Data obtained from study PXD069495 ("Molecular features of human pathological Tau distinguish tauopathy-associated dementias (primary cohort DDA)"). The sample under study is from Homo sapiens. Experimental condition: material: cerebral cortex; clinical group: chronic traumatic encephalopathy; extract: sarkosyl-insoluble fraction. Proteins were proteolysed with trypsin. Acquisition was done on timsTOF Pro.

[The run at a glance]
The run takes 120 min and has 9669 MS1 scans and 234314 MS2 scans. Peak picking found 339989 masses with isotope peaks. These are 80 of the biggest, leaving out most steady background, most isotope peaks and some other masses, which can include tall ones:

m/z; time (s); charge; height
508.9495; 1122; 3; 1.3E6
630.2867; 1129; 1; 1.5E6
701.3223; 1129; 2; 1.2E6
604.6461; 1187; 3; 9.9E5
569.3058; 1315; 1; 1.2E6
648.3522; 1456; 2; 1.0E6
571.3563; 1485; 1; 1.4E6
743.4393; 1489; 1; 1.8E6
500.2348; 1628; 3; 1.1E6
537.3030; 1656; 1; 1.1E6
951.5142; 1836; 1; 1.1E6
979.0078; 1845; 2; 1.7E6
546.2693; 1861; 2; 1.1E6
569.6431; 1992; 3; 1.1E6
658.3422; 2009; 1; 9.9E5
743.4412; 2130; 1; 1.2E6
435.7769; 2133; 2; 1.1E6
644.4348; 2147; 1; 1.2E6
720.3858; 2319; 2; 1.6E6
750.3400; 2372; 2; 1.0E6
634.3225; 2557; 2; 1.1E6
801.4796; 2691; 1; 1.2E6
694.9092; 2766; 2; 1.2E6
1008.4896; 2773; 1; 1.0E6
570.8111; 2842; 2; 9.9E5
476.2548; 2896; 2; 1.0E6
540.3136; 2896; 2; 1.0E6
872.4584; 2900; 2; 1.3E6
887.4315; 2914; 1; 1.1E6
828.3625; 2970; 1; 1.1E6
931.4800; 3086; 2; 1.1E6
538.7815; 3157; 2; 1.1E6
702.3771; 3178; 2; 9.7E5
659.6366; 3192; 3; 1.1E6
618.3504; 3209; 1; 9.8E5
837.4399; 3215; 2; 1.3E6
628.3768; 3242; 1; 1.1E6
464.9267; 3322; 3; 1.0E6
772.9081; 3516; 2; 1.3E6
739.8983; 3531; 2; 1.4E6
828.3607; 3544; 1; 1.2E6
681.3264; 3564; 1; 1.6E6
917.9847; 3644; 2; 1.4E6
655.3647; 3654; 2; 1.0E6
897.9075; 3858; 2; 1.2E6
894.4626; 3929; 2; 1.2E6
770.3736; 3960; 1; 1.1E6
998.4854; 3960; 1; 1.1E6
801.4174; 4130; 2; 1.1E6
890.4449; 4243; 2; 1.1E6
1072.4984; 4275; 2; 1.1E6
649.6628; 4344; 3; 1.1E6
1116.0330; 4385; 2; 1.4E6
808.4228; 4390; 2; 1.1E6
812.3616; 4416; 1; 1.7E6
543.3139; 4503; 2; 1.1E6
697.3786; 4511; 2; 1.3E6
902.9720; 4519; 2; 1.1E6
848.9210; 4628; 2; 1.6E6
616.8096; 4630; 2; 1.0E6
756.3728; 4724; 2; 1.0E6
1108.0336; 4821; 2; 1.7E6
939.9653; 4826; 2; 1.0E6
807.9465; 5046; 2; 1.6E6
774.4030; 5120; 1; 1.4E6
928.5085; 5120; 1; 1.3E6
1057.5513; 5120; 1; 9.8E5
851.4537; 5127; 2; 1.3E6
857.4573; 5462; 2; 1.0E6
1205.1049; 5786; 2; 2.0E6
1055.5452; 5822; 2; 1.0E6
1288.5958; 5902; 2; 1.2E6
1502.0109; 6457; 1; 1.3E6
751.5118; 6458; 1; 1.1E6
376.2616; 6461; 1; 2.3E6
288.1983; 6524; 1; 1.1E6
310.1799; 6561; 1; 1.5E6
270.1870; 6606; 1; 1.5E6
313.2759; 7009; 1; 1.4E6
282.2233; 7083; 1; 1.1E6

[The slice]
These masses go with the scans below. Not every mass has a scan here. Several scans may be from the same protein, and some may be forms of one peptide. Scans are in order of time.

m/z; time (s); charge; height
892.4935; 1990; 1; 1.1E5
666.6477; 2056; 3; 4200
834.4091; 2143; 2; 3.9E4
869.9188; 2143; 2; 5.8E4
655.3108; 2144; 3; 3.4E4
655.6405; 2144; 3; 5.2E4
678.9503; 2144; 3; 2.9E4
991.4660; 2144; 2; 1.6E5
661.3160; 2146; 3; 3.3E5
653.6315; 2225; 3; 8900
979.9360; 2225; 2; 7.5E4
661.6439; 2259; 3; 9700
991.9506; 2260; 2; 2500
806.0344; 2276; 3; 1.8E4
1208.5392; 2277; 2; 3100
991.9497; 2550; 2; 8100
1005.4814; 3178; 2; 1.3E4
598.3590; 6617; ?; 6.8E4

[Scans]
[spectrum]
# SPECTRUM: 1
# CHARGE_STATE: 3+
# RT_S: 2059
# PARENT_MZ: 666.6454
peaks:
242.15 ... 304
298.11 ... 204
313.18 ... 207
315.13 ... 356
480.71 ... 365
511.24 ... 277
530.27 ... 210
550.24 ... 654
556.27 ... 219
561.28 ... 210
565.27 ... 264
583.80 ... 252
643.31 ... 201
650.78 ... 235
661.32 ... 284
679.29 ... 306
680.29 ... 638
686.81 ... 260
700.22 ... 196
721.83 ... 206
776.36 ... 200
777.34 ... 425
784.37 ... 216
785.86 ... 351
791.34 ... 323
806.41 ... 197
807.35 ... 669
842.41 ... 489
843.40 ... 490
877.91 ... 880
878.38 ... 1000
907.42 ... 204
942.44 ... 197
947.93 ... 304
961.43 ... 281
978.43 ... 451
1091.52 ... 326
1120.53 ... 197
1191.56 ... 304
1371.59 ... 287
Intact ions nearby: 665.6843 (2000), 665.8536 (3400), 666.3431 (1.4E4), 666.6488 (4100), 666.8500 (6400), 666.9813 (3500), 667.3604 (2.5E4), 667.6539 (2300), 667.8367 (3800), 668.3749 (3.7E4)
Rank 1: none found

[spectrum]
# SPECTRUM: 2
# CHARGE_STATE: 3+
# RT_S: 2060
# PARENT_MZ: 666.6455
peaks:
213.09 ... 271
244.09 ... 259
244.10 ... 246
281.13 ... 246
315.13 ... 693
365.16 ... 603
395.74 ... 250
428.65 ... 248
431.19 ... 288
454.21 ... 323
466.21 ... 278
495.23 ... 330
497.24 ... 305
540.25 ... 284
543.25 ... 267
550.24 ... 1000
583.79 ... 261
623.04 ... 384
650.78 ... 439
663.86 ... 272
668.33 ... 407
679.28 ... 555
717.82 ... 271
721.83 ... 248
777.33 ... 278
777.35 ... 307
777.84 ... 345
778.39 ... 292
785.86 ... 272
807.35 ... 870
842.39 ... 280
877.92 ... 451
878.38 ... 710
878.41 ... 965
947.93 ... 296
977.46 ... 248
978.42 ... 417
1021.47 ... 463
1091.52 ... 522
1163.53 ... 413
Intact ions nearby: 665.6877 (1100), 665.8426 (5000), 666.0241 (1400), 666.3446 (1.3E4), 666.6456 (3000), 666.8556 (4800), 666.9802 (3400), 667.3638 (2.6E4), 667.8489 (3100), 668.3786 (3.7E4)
Rank 1: no reliable match

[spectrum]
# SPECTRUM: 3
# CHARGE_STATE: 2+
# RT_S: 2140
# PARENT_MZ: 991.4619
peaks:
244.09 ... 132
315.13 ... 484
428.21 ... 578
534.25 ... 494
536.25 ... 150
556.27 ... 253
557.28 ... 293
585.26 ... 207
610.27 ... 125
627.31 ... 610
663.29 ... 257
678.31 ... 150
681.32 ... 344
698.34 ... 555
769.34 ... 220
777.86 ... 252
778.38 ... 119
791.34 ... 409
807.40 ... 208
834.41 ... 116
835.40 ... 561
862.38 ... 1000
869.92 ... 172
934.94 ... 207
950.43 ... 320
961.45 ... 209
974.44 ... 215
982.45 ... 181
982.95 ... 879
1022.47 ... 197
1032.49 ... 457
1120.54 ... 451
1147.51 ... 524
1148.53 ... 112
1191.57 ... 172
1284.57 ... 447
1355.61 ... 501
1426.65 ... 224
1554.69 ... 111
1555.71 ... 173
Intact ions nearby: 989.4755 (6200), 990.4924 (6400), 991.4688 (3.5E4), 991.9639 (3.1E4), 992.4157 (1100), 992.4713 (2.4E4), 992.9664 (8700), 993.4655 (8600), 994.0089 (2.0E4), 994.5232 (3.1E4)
Rank 1: NEAIQAAHDAVAQEGQC[Propionamide]R - 99%
Fragment annotation:
y4	534.25
y5	663.29
y6	791.34
y7	862.38
y8	961.45
y9	1032.49
y10	1147.51
y11	1284.57
y12	1355.61
y12²⁺	678.31
y13	1426.65
y14	1554.69
y14²⁺	777.86
y15²⁺	834.41
y16²⁺	869.92
b2	244.09
b3	315.13
b4	428.21
b5	556.27
b6	627.31
b7	698.34
b8	835.40
b9	950.43
b11	1120.54
b12	1191.57
y14-NH3²⁺	769.34
b7-NH3	681.32
precursor-H2O²⁺	982.45
precursor-NH3²⁺	982.95

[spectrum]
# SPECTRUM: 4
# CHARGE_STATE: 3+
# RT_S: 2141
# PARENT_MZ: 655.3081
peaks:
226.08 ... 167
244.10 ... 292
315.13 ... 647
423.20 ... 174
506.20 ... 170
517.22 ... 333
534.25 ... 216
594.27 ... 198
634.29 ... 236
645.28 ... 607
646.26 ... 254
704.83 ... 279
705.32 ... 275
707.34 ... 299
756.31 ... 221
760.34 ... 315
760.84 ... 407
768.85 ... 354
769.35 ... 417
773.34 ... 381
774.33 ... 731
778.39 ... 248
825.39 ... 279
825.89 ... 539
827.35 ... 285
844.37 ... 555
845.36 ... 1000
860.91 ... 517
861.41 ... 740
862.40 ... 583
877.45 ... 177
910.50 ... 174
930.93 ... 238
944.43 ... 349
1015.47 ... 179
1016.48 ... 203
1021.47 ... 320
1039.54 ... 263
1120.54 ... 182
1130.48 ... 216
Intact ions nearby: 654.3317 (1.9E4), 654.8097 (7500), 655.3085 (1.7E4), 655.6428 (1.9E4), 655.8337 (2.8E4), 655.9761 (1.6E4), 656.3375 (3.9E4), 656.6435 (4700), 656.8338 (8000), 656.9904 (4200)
Compared with scan 3, this peptide measures about 18.01 Da lighter. Recurring here: that scan's b2, b3, b11 and y4. Moved by the same mass, divided by the ion's charge: scan 3's y5 to 645.28, y6 to 773.34, y7 to 844.37, y14²⁺ to 768.85, y15²⁺ to 825.39.
Rank 1: NEAIQAAHDAVAQE[Dehydrated]GQC[Propionamide]R - 90%
Fragment annotation:
y4	534.25
y5	645.28
y6	773.34
y7	844.37
y13²⁺	704.83
y14²⁺	768.85
y15²⁺	825.39
y16²⁺	860.91
b2	244.10
b3	315.13
b10	1021.47
b11	1120.54
y4-NH3	517.22
y6-NH3	756.31
y7-NH3	827.35
y14-NH3²⁺	760.34
b2-H2O	226.08
int HDAV	423.20
y14-NH3²⁺ isotope	760.84
y14²⁺ isotope	769.35
y15²⁺ isotope	825.89
y16²⁺ isotope	861.41

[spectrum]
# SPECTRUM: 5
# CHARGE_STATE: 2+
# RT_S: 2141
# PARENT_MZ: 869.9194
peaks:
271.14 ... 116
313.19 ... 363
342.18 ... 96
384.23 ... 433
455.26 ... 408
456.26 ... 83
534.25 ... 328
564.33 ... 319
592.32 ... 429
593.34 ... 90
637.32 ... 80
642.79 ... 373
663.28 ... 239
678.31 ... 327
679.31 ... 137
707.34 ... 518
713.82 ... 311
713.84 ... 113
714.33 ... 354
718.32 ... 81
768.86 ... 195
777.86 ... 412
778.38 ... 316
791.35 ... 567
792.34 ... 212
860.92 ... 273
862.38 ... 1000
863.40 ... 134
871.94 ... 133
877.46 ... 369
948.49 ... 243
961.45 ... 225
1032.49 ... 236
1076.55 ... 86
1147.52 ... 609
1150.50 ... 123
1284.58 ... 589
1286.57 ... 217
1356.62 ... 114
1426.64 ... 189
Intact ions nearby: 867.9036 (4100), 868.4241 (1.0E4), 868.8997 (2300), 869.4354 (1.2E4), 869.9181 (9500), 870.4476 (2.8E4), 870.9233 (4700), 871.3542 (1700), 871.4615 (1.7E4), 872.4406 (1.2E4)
Relative to scan 3, this peptide measures about 243.09 Da lighter. The two peak together, so the shorter may have broken off the longer in the ion source. Recurring here: that scan's y7, y8, y9, y10, y11, y12²⁺, y13 and y14²⁺. Shifted by that mass: scan 3's b5 to 313.19 (b3 here), b6 to 384.23 (b4 here), b7 to 455.26 (b5 here), b8 to 592.32 (b6 here), b9 to 707.34 (b7 here).
Rank 1: AIQAAHDAVAQEGQC[Propionamide]R - 99%
Fragment annotation:
y4	534.25
y5	663.28
y6	791.35
y7	862.38
y8	961.45
y9	1032.49
y10	1147.52
y11	1284.58
y11²⁺	642.79
y12²⁺	678.31
y13	1426.64
y13²⁺	713.82
y14²⁺	777.86
b3	313.19
b4	384.23
b5	455.26
b6	592.32
b7	707.34
b8	778.38
b9	877.46
b10	948.49
b11	1076.55
y14-H2O²⁺	768.86
precursor-H2O²⁺	860.92
y13²⁺ isotope	714.33

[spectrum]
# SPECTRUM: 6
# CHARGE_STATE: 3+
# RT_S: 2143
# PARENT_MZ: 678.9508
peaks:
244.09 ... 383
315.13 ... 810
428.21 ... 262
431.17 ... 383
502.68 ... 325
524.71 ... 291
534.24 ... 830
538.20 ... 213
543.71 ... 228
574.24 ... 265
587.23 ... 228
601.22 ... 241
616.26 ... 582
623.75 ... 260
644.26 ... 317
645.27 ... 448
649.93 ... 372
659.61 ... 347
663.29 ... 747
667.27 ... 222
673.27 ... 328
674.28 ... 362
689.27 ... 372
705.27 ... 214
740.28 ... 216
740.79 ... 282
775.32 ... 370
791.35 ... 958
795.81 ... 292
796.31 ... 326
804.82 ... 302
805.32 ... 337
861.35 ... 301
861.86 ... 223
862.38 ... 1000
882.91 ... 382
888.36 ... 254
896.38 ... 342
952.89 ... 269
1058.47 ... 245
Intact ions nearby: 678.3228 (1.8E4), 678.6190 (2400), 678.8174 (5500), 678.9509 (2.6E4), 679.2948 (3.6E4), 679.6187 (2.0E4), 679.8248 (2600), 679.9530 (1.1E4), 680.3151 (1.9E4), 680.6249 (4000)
Rank 1: NEAIQAAHDAVAQEGQC[Propionamide]R + an iron(III) ion in place of three protons (+52.911 Da) (site open) - 40%
Fragment annotation:
y4	534.24
y5	663.29
y6	791.35
y7	862.38
y13²⁺	740.28
y15³⁺	574.24
y16²⁺	896.38
b2	244.09
b3	315.13
b4	428.21
b11²⁺	587.23
precursor-NH3³⁺	673.27
y13²⁺ isotope	740.79

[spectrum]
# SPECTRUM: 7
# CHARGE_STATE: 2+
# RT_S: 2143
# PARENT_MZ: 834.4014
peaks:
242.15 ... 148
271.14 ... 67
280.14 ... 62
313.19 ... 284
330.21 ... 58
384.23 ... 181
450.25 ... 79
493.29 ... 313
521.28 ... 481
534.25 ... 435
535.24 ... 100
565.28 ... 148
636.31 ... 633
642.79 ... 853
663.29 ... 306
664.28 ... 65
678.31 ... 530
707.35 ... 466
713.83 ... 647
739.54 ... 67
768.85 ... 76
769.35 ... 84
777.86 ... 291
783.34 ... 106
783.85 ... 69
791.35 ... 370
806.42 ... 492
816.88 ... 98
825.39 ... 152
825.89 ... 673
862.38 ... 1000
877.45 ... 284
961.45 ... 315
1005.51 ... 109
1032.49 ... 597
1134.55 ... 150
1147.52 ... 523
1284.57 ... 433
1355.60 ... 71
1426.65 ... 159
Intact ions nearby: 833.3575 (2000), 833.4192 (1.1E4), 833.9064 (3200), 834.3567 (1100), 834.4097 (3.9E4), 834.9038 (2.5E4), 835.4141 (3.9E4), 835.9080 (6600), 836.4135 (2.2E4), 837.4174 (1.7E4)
Relative to scan 5, this peptide measures about 71.04 Da lighter. The two peak together, so the shorter may have broken off the longer in the ion source. Recurring here: scan 5's y9, y10, y11, y11²⁺, y12²⁺, y13, y13²⁺ and y14²⁺. Moved by the same mass: scan 5's b3 to 242.15 (b2 here), b4 to 313.19 (b3 here), b5 to 384.23 (b4 here), b6 to 521.28 (b5 here), b7 to 636.31 (b6 here).
Rank 1: IQAAHDAVAQEGQC[Propionamide]R - 99%
Fragment annotation:
y4	534.25
y5	663.29
y6	791.35
y7	862.38
y8	961.45
y9	1032.49
y10	1147.52
y11	1284.57
y11²⁺	642.79
y12	1355.60
y12²⁺	678.31
y13	1426.65
y13²⁺	713.83
y14²⁺	777.86
b2	242.15
b3	313.19
b4	384.23
b5	521.28
b6	636.31
b7	707.35
b8	806.42
b9	877.45
b10	1005.51
b11	1134.55
y14-H2O²⁺	768.85
y14-NH3²⁺	769.35
a5	493.29
precursor-H2O²⁺	825.39
precursor-NH3²⁺	825.89
int QAA	271.14

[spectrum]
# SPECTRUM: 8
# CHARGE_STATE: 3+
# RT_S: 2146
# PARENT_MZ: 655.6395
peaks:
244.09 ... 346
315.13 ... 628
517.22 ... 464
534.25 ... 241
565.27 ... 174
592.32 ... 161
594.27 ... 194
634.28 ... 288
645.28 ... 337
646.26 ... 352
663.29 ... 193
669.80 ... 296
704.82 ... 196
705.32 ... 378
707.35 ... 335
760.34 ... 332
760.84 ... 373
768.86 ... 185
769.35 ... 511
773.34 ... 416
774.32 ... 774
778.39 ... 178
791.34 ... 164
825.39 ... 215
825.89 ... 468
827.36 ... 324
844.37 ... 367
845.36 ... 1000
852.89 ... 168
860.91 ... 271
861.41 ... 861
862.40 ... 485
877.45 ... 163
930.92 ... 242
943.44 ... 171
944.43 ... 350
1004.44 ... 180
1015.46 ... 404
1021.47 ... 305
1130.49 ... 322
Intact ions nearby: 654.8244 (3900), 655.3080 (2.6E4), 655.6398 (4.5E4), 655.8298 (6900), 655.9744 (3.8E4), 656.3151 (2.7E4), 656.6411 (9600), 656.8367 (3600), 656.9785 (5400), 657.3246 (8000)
Rank 1: no confident match

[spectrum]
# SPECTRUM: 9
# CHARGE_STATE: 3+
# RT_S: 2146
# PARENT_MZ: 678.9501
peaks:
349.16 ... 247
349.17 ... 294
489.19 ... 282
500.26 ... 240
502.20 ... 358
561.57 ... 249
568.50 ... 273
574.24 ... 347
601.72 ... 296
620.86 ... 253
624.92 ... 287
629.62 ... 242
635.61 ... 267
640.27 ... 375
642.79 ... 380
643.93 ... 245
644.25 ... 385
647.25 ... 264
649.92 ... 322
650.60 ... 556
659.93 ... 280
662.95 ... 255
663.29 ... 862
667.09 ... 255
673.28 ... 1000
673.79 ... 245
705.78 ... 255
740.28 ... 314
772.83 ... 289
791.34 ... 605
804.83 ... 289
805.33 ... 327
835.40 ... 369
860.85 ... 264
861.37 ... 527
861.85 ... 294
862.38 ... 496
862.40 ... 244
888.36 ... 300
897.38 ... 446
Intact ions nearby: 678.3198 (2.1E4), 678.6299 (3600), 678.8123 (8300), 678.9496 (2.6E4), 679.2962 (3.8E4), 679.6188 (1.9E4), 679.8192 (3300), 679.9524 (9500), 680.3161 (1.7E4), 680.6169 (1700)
Rank 1: NEAIQAAHDAVAQEGQC[Propionamide]R plus an iron(III) ion in place of three protons (+52.911 Da), site not determined - 40%
Fragment annotation:
y2	349.16
y5	663.29
y6	791.34
y7	862.38
y13²⁺	740.28
y15²⁺	860.85
y15³⁺	574.24
b8	835.40
precursor-NH3³⁺	673.28

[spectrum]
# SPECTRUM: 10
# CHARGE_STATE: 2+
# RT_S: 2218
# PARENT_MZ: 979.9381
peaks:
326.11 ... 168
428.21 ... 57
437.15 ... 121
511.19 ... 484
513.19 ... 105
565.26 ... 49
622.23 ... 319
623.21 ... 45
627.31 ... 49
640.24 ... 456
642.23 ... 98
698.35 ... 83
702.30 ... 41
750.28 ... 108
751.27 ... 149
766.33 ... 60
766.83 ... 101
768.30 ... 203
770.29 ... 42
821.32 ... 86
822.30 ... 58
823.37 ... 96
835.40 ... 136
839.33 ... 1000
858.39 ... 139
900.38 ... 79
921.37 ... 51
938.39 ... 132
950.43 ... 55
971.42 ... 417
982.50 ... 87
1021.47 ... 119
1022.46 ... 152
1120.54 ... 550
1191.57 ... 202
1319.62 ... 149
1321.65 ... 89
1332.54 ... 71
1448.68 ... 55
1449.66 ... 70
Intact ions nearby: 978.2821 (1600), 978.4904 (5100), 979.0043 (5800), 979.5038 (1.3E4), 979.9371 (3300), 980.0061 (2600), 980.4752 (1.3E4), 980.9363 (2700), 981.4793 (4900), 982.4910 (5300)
Relative to scan 3, the neutral mass is about 23.05 Da lighter. Recurring here: scan 3's b4, b6, b7, b8, b9, b11 and b12. Moved by the same mass: scan 3's y4 to 511.19, y5 to 640.24, y6 to 768.30, y7 to 839.33, y8 to 938.39.
Rank 1: NEAIQAAHDAVAQEGQC[Trioxidation]R - 85%
Fragment annotation:
y2	326.11
y4	511.19
y5	640.24
y6	768.30
y7	839.33
y8	938.39
y12	1332.54
y13²⁺	702.30
y14²⁺	766.33
y16²⁺	858.39
b4	428.21
b6	627.31
b7	698.35
b8	835.40
b9	950.43
b10	1021.47
b11	1120.54
b12	1191.57
b13	1319.62
b14	1448.68
y3-NH3	437.15
y5-H2O	622.23
y5-NH3	623.21
y6-H2O	750.28
y6-NH3	751.27
y7-H2O	821.32
y7-NH3	822.30
y8-NH3	921.37
precursor-NH3²⁺	971.42
y14²⁺ isotope	766.83
b10 isotope	1022.46

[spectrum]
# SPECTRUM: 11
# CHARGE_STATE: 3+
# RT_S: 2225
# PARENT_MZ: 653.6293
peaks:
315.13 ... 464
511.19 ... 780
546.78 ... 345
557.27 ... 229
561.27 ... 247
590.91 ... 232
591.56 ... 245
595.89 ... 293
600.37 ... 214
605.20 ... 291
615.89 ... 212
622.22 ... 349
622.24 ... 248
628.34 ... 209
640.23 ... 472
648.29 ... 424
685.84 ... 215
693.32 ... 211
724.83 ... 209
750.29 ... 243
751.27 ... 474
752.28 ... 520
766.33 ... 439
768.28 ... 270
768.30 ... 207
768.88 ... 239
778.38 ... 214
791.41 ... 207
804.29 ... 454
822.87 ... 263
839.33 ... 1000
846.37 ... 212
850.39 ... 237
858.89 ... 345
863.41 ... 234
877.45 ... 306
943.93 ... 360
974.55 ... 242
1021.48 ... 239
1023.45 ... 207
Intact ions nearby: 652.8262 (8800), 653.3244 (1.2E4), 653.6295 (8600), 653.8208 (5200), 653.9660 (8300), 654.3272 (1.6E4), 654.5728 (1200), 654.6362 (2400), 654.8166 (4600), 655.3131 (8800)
Rank 1: NEAIQAAHDAVAQEGQC[Trioxidation]R - 35%
Fragment annotation:
y4	511.19
y5	640.23
y6	768.30
y7	839.33
y14²⁺	766.33
y15²⁺	822.87
b3	315.13
b10	1021.48
b14²⁺	724.83
y5-H2O	622.22
y6-H2O	750.29
y6-NH3	751.27

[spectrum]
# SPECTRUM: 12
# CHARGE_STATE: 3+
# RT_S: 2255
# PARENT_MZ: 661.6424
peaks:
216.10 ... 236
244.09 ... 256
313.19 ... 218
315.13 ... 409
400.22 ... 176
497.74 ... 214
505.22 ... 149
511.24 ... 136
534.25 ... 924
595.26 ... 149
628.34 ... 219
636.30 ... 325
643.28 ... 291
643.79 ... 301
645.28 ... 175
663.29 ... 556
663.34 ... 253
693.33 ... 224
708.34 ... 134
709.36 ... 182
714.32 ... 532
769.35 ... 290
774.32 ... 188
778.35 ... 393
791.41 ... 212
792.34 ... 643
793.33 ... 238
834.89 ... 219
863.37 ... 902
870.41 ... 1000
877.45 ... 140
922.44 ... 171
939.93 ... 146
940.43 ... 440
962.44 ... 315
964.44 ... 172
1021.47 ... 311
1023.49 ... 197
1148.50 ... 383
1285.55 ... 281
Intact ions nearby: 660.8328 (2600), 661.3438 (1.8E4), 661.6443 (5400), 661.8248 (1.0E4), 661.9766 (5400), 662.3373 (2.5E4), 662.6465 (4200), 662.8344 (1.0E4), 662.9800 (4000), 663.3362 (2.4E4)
Against scan 3, this peptide measures about 1.00 Da heavier. The peaks in common include scan 3's b2, b3, y4 and y5. Shifted by that mass: scan 3's y6 to 792.34, y7 to 863.37, y8 to 962.44, y10 to 1148.50, y11 to 1285.55.
Rank 1: NEAIQAAHDAVAQ[Deamidated]EGQC[Propionamide]R - 99%
Fragment annotation:
y4	534.25
y5	663.29
y6	792.34
y7	863.37
y8	962.44
y10	1148.50
y11	1285.55
y11²⁺	643.28
y13²⁺	714.32
y14²⁺	778.35
y15²⁺	834.89
y16²⁺	870.41
b2	244.09
b3	315.13
b10	1021.47
b10²⁺	511.24
y5-H2O	645.28
y6-H2O	774.32
y14-H2O²⁺	769.35
a2	216.10
int AIQ	313.19
y11²⁺ isotope	643.79

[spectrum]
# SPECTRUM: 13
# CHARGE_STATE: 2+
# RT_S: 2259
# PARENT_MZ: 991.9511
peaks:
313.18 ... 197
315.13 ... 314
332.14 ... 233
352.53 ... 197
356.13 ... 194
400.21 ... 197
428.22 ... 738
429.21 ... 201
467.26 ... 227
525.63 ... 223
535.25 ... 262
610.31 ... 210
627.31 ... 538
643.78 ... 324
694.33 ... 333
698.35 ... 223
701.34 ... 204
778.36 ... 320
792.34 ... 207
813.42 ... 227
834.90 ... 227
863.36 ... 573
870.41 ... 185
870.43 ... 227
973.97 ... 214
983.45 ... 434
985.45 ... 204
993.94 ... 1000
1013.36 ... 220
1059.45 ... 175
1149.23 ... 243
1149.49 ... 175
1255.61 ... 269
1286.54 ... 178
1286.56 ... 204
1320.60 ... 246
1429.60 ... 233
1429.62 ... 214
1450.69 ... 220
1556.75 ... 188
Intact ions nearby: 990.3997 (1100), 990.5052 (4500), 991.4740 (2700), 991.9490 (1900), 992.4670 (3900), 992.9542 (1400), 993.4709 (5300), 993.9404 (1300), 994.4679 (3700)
Rank 1: NEAIQAAHDAVAQ[Deamidated]EGQC[Propionamide]R - 30%; NEAIQAAHDAVAQEGQ[Deamidated]C[Propionamide]R - 15%
Positional isomers that this scan does not fully resolve.
Fragment annotation for the leading candidate:
y6	792.34
y7	863.36
y14²⁺	778.36
y15²⁺	834.90
y16²⁺	870.41
b3	315.13
b4	428.22
b6	627.31
b7	698.35
b13	1320.60
y2-NH3	332.14
precursor-NH3²⁺	983.45
int AIQ	313.18

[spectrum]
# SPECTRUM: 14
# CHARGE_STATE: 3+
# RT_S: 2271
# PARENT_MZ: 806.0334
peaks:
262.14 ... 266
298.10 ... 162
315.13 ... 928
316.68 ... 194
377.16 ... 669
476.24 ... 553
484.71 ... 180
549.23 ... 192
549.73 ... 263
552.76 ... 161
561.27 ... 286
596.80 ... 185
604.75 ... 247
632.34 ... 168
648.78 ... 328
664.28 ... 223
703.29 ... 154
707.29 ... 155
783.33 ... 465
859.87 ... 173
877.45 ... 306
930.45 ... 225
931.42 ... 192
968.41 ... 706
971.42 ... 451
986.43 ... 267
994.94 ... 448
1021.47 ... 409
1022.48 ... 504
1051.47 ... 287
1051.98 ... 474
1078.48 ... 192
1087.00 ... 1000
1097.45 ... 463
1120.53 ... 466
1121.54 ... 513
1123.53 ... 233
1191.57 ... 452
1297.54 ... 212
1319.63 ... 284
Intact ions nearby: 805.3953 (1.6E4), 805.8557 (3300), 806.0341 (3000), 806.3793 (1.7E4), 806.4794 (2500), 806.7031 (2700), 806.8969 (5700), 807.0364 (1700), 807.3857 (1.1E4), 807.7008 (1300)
Relative to scan 10, the neutral mass is about 457.22 Da heavier. The peaks in common include scan 10's b10, b11, b12 and b13. Moved by the same mass, divided by the ion's charge: that scan's y2 to 783.33 (y6 here), y4 to 968.41 (y8 here), y5 to 1097.45 (y9 here), y14²⁺ to 994.94 (y18²⁺ here), y16²⁺ to 1087.00 (y20²⁺ here).
Rank 1: NEAIQAAHDAVAQEGQC[Trioxidation]RVDDK - 85%
Fragment annotation:
y2	262.14
y3	377.16
y4	476.24
y5	632.34
y5²⁺	316.68
y6	783.33
y8	968.41
y8²⁺	484.71
y9	1097.45
y9²⁺	549.23
y11²⁺	648.78
y15²⁺	859.87
y18²⁺	994.94
y19²⁺	1051.47
y20²⁺	1087.00
b3	315.13
b10	1021.47
b11	1120.53
b12	1191.57
b13	1319.63
y10-NH3²⁺	604.75
y18-NH3²⁺	986.43
y20-NH3²⁺	1078.48
b3-NH3	298.10
b10 isotope	1022.48
y19²⁺ isotope	1051.98
b11 isotope	1121.54

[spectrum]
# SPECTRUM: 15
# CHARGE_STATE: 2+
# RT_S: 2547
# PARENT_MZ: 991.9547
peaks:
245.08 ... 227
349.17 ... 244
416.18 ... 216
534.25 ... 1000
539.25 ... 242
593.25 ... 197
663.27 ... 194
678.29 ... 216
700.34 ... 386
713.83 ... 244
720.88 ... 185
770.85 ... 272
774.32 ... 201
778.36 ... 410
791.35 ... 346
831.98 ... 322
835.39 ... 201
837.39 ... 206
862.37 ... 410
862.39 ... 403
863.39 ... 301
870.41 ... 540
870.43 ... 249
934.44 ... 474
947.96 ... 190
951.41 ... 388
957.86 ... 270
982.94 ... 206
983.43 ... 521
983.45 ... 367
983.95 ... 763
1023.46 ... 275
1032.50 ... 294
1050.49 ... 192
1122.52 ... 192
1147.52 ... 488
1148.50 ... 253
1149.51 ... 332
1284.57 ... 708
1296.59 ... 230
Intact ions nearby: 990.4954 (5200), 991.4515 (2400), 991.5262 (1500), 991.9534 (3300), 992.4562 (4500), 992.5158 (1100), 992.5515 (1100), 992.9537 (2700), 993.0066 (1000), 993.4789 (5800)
Against scan 3, the neutral mass is about 0.99 Da heavier. The peaks in common include that scan's y4, y6, y7, y9, y10 and y11. Moved by the same mass: that scan's b2 to 245.08, b9 to 951.41.
Rank 1: N[Deamidated]EAIQAAHDAVAQEGQC[Propionamide]R - 80%; NEAIQ[Deamidated]AAHDAVAQEGQC[Propionamide]R - 15%
Positional isomers that this scan does not fully resolve.
Fragment annotation for the leading candidate:
y4	534.25
y6	791.35
y7	862.39
y9	1032.50
y10	1147.52
y11	1284.57
y13²⁺	713.83
y17²⁺	934.44
b2	245.08
b9	951.41
y6-NH3	774.32
b5-H2O	539.25
precursor-H2O²⁺	982.94
precursor-NH3²⁺	983.43

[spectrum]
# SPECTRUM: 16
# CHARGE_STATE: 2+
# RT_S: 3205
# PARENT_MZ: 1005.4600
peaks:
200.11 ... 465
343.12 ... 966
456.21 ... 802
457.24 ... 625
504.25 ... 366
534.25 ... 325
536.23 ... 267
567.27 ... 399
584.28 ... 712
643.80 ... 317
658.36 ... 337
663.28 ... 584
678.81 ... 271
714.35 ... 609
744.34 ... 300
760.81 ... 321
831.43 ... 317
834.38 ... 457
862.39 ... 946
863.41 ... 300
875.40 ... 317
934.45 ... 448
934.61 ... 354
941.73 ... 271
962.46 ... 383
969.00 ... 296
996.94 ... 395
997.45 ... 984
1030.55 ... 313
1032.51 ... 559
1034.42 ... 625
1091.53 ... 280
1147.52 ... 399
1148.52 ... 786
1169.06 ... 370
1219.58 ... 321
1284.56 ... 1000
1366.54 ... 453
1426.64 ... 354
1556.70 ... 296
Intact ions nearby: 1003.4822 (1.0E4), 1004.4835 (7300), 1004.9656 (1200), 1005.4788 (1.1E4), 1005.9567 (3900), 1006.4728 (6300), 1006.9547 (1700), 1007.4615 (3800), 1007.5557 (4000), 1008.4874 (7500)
Against scan 3, this peptide measures about 28.00 Da heavier. Shared peaks include scan 3's y4, y5, y7, y9, y10, y11 and y13. Shifted by that mass: that scan's b3 to 343.12, b4 to 456.21, b5 to 584.28, b8 to 863.41, b11 to 1148.52.
Rank 1: [Formyl]-NEAIQAAHDAVAQEGQC[Propionamide]R - 85%
Fragment annotation:
y4	534.25
y5	663.28
y7	862.39
y9	1032.51
y10	1147.52
y11	1284.56
y13	1426.64
y17²⁺	934.45
b3	343.12
b4	456.21
b5	584.28
b8	863.41
b11	1148.52
b12	1219.58
precursor-NH3²⁺	996.94

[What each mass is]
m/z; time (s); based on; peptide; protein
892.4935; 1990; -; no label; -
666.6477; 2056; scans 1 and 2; no label; -
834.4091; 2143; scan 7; IQAAHDAVAQEGQC[Propionamide]R; UCHL1
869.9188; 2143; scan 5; AIQAAHDAVAQEGQC[Propionamide]R; UCHL1
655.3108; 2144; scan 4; NEAIQAAHDAVAQE[Dehydrated]GQC[Propionamide]R; UCHL1
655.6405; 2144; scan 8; no label; -
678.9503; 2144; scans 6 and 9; NEAIQAAHDAVAQEGQC[Propionamide]R + an iron(III) ion in place of three protons (+52.911 Da) (site open) (only a guess); UCHL1, if the peptide is right
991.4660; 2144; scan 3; NEAIQAAHDAVAQEGQC[Propionamide]R; UCHL1
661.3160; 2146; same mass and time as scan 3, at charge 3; NEAIQAAHDAVAQEGQC[Propionamide]R; UCHL1
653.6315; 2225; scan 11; NEAIQAAHDAVAQEGQC[Trioxidation]R (only a guess); UCHL1, if the peptide is right
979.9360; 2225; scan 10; NEAIQAAHDAVAQEGQC[Trioxidation]R; UCHL1
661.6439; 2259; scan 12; NEAIQAAHDAVAQ[Deamidated]EGQC[Propionamide]R; UCHL1
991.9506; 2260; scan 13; NEAIQAAHDAVAQ[Deamidated]EGQC[Propionamide]R (only a guess); UCHL1, if the peptide is right
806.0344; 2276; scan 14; NEAIQAAHDAVAQEGQC[Trioxidation]RVDDK; UCHL1
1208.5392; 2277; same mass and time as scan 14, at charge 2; NEAIQAAHDAVAQEGQC[Trioxidation]RVDDK; UCHL1
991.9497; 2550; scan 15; N[Deamidated]EAIQAAHDAVAQEGQC[Propionamide]R (site uncertain); UCHL1
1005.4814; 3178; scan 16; [Formyl]-NEAIQAAHDAVAQEGQC[Propionamide]R; UCHL1
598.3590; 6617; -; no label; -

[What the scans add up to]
- Scans 3, 4, 5, 7, 10, 12, 14, 15 and 16: 4 peptides of Ubiquitin carboxyl-terminal hydrolase isozyme L1 (UCHL1, P09936). These scans cover residues 136-157 of its 223 residues. Scans 6, 9, 11 and 13 may belong here too.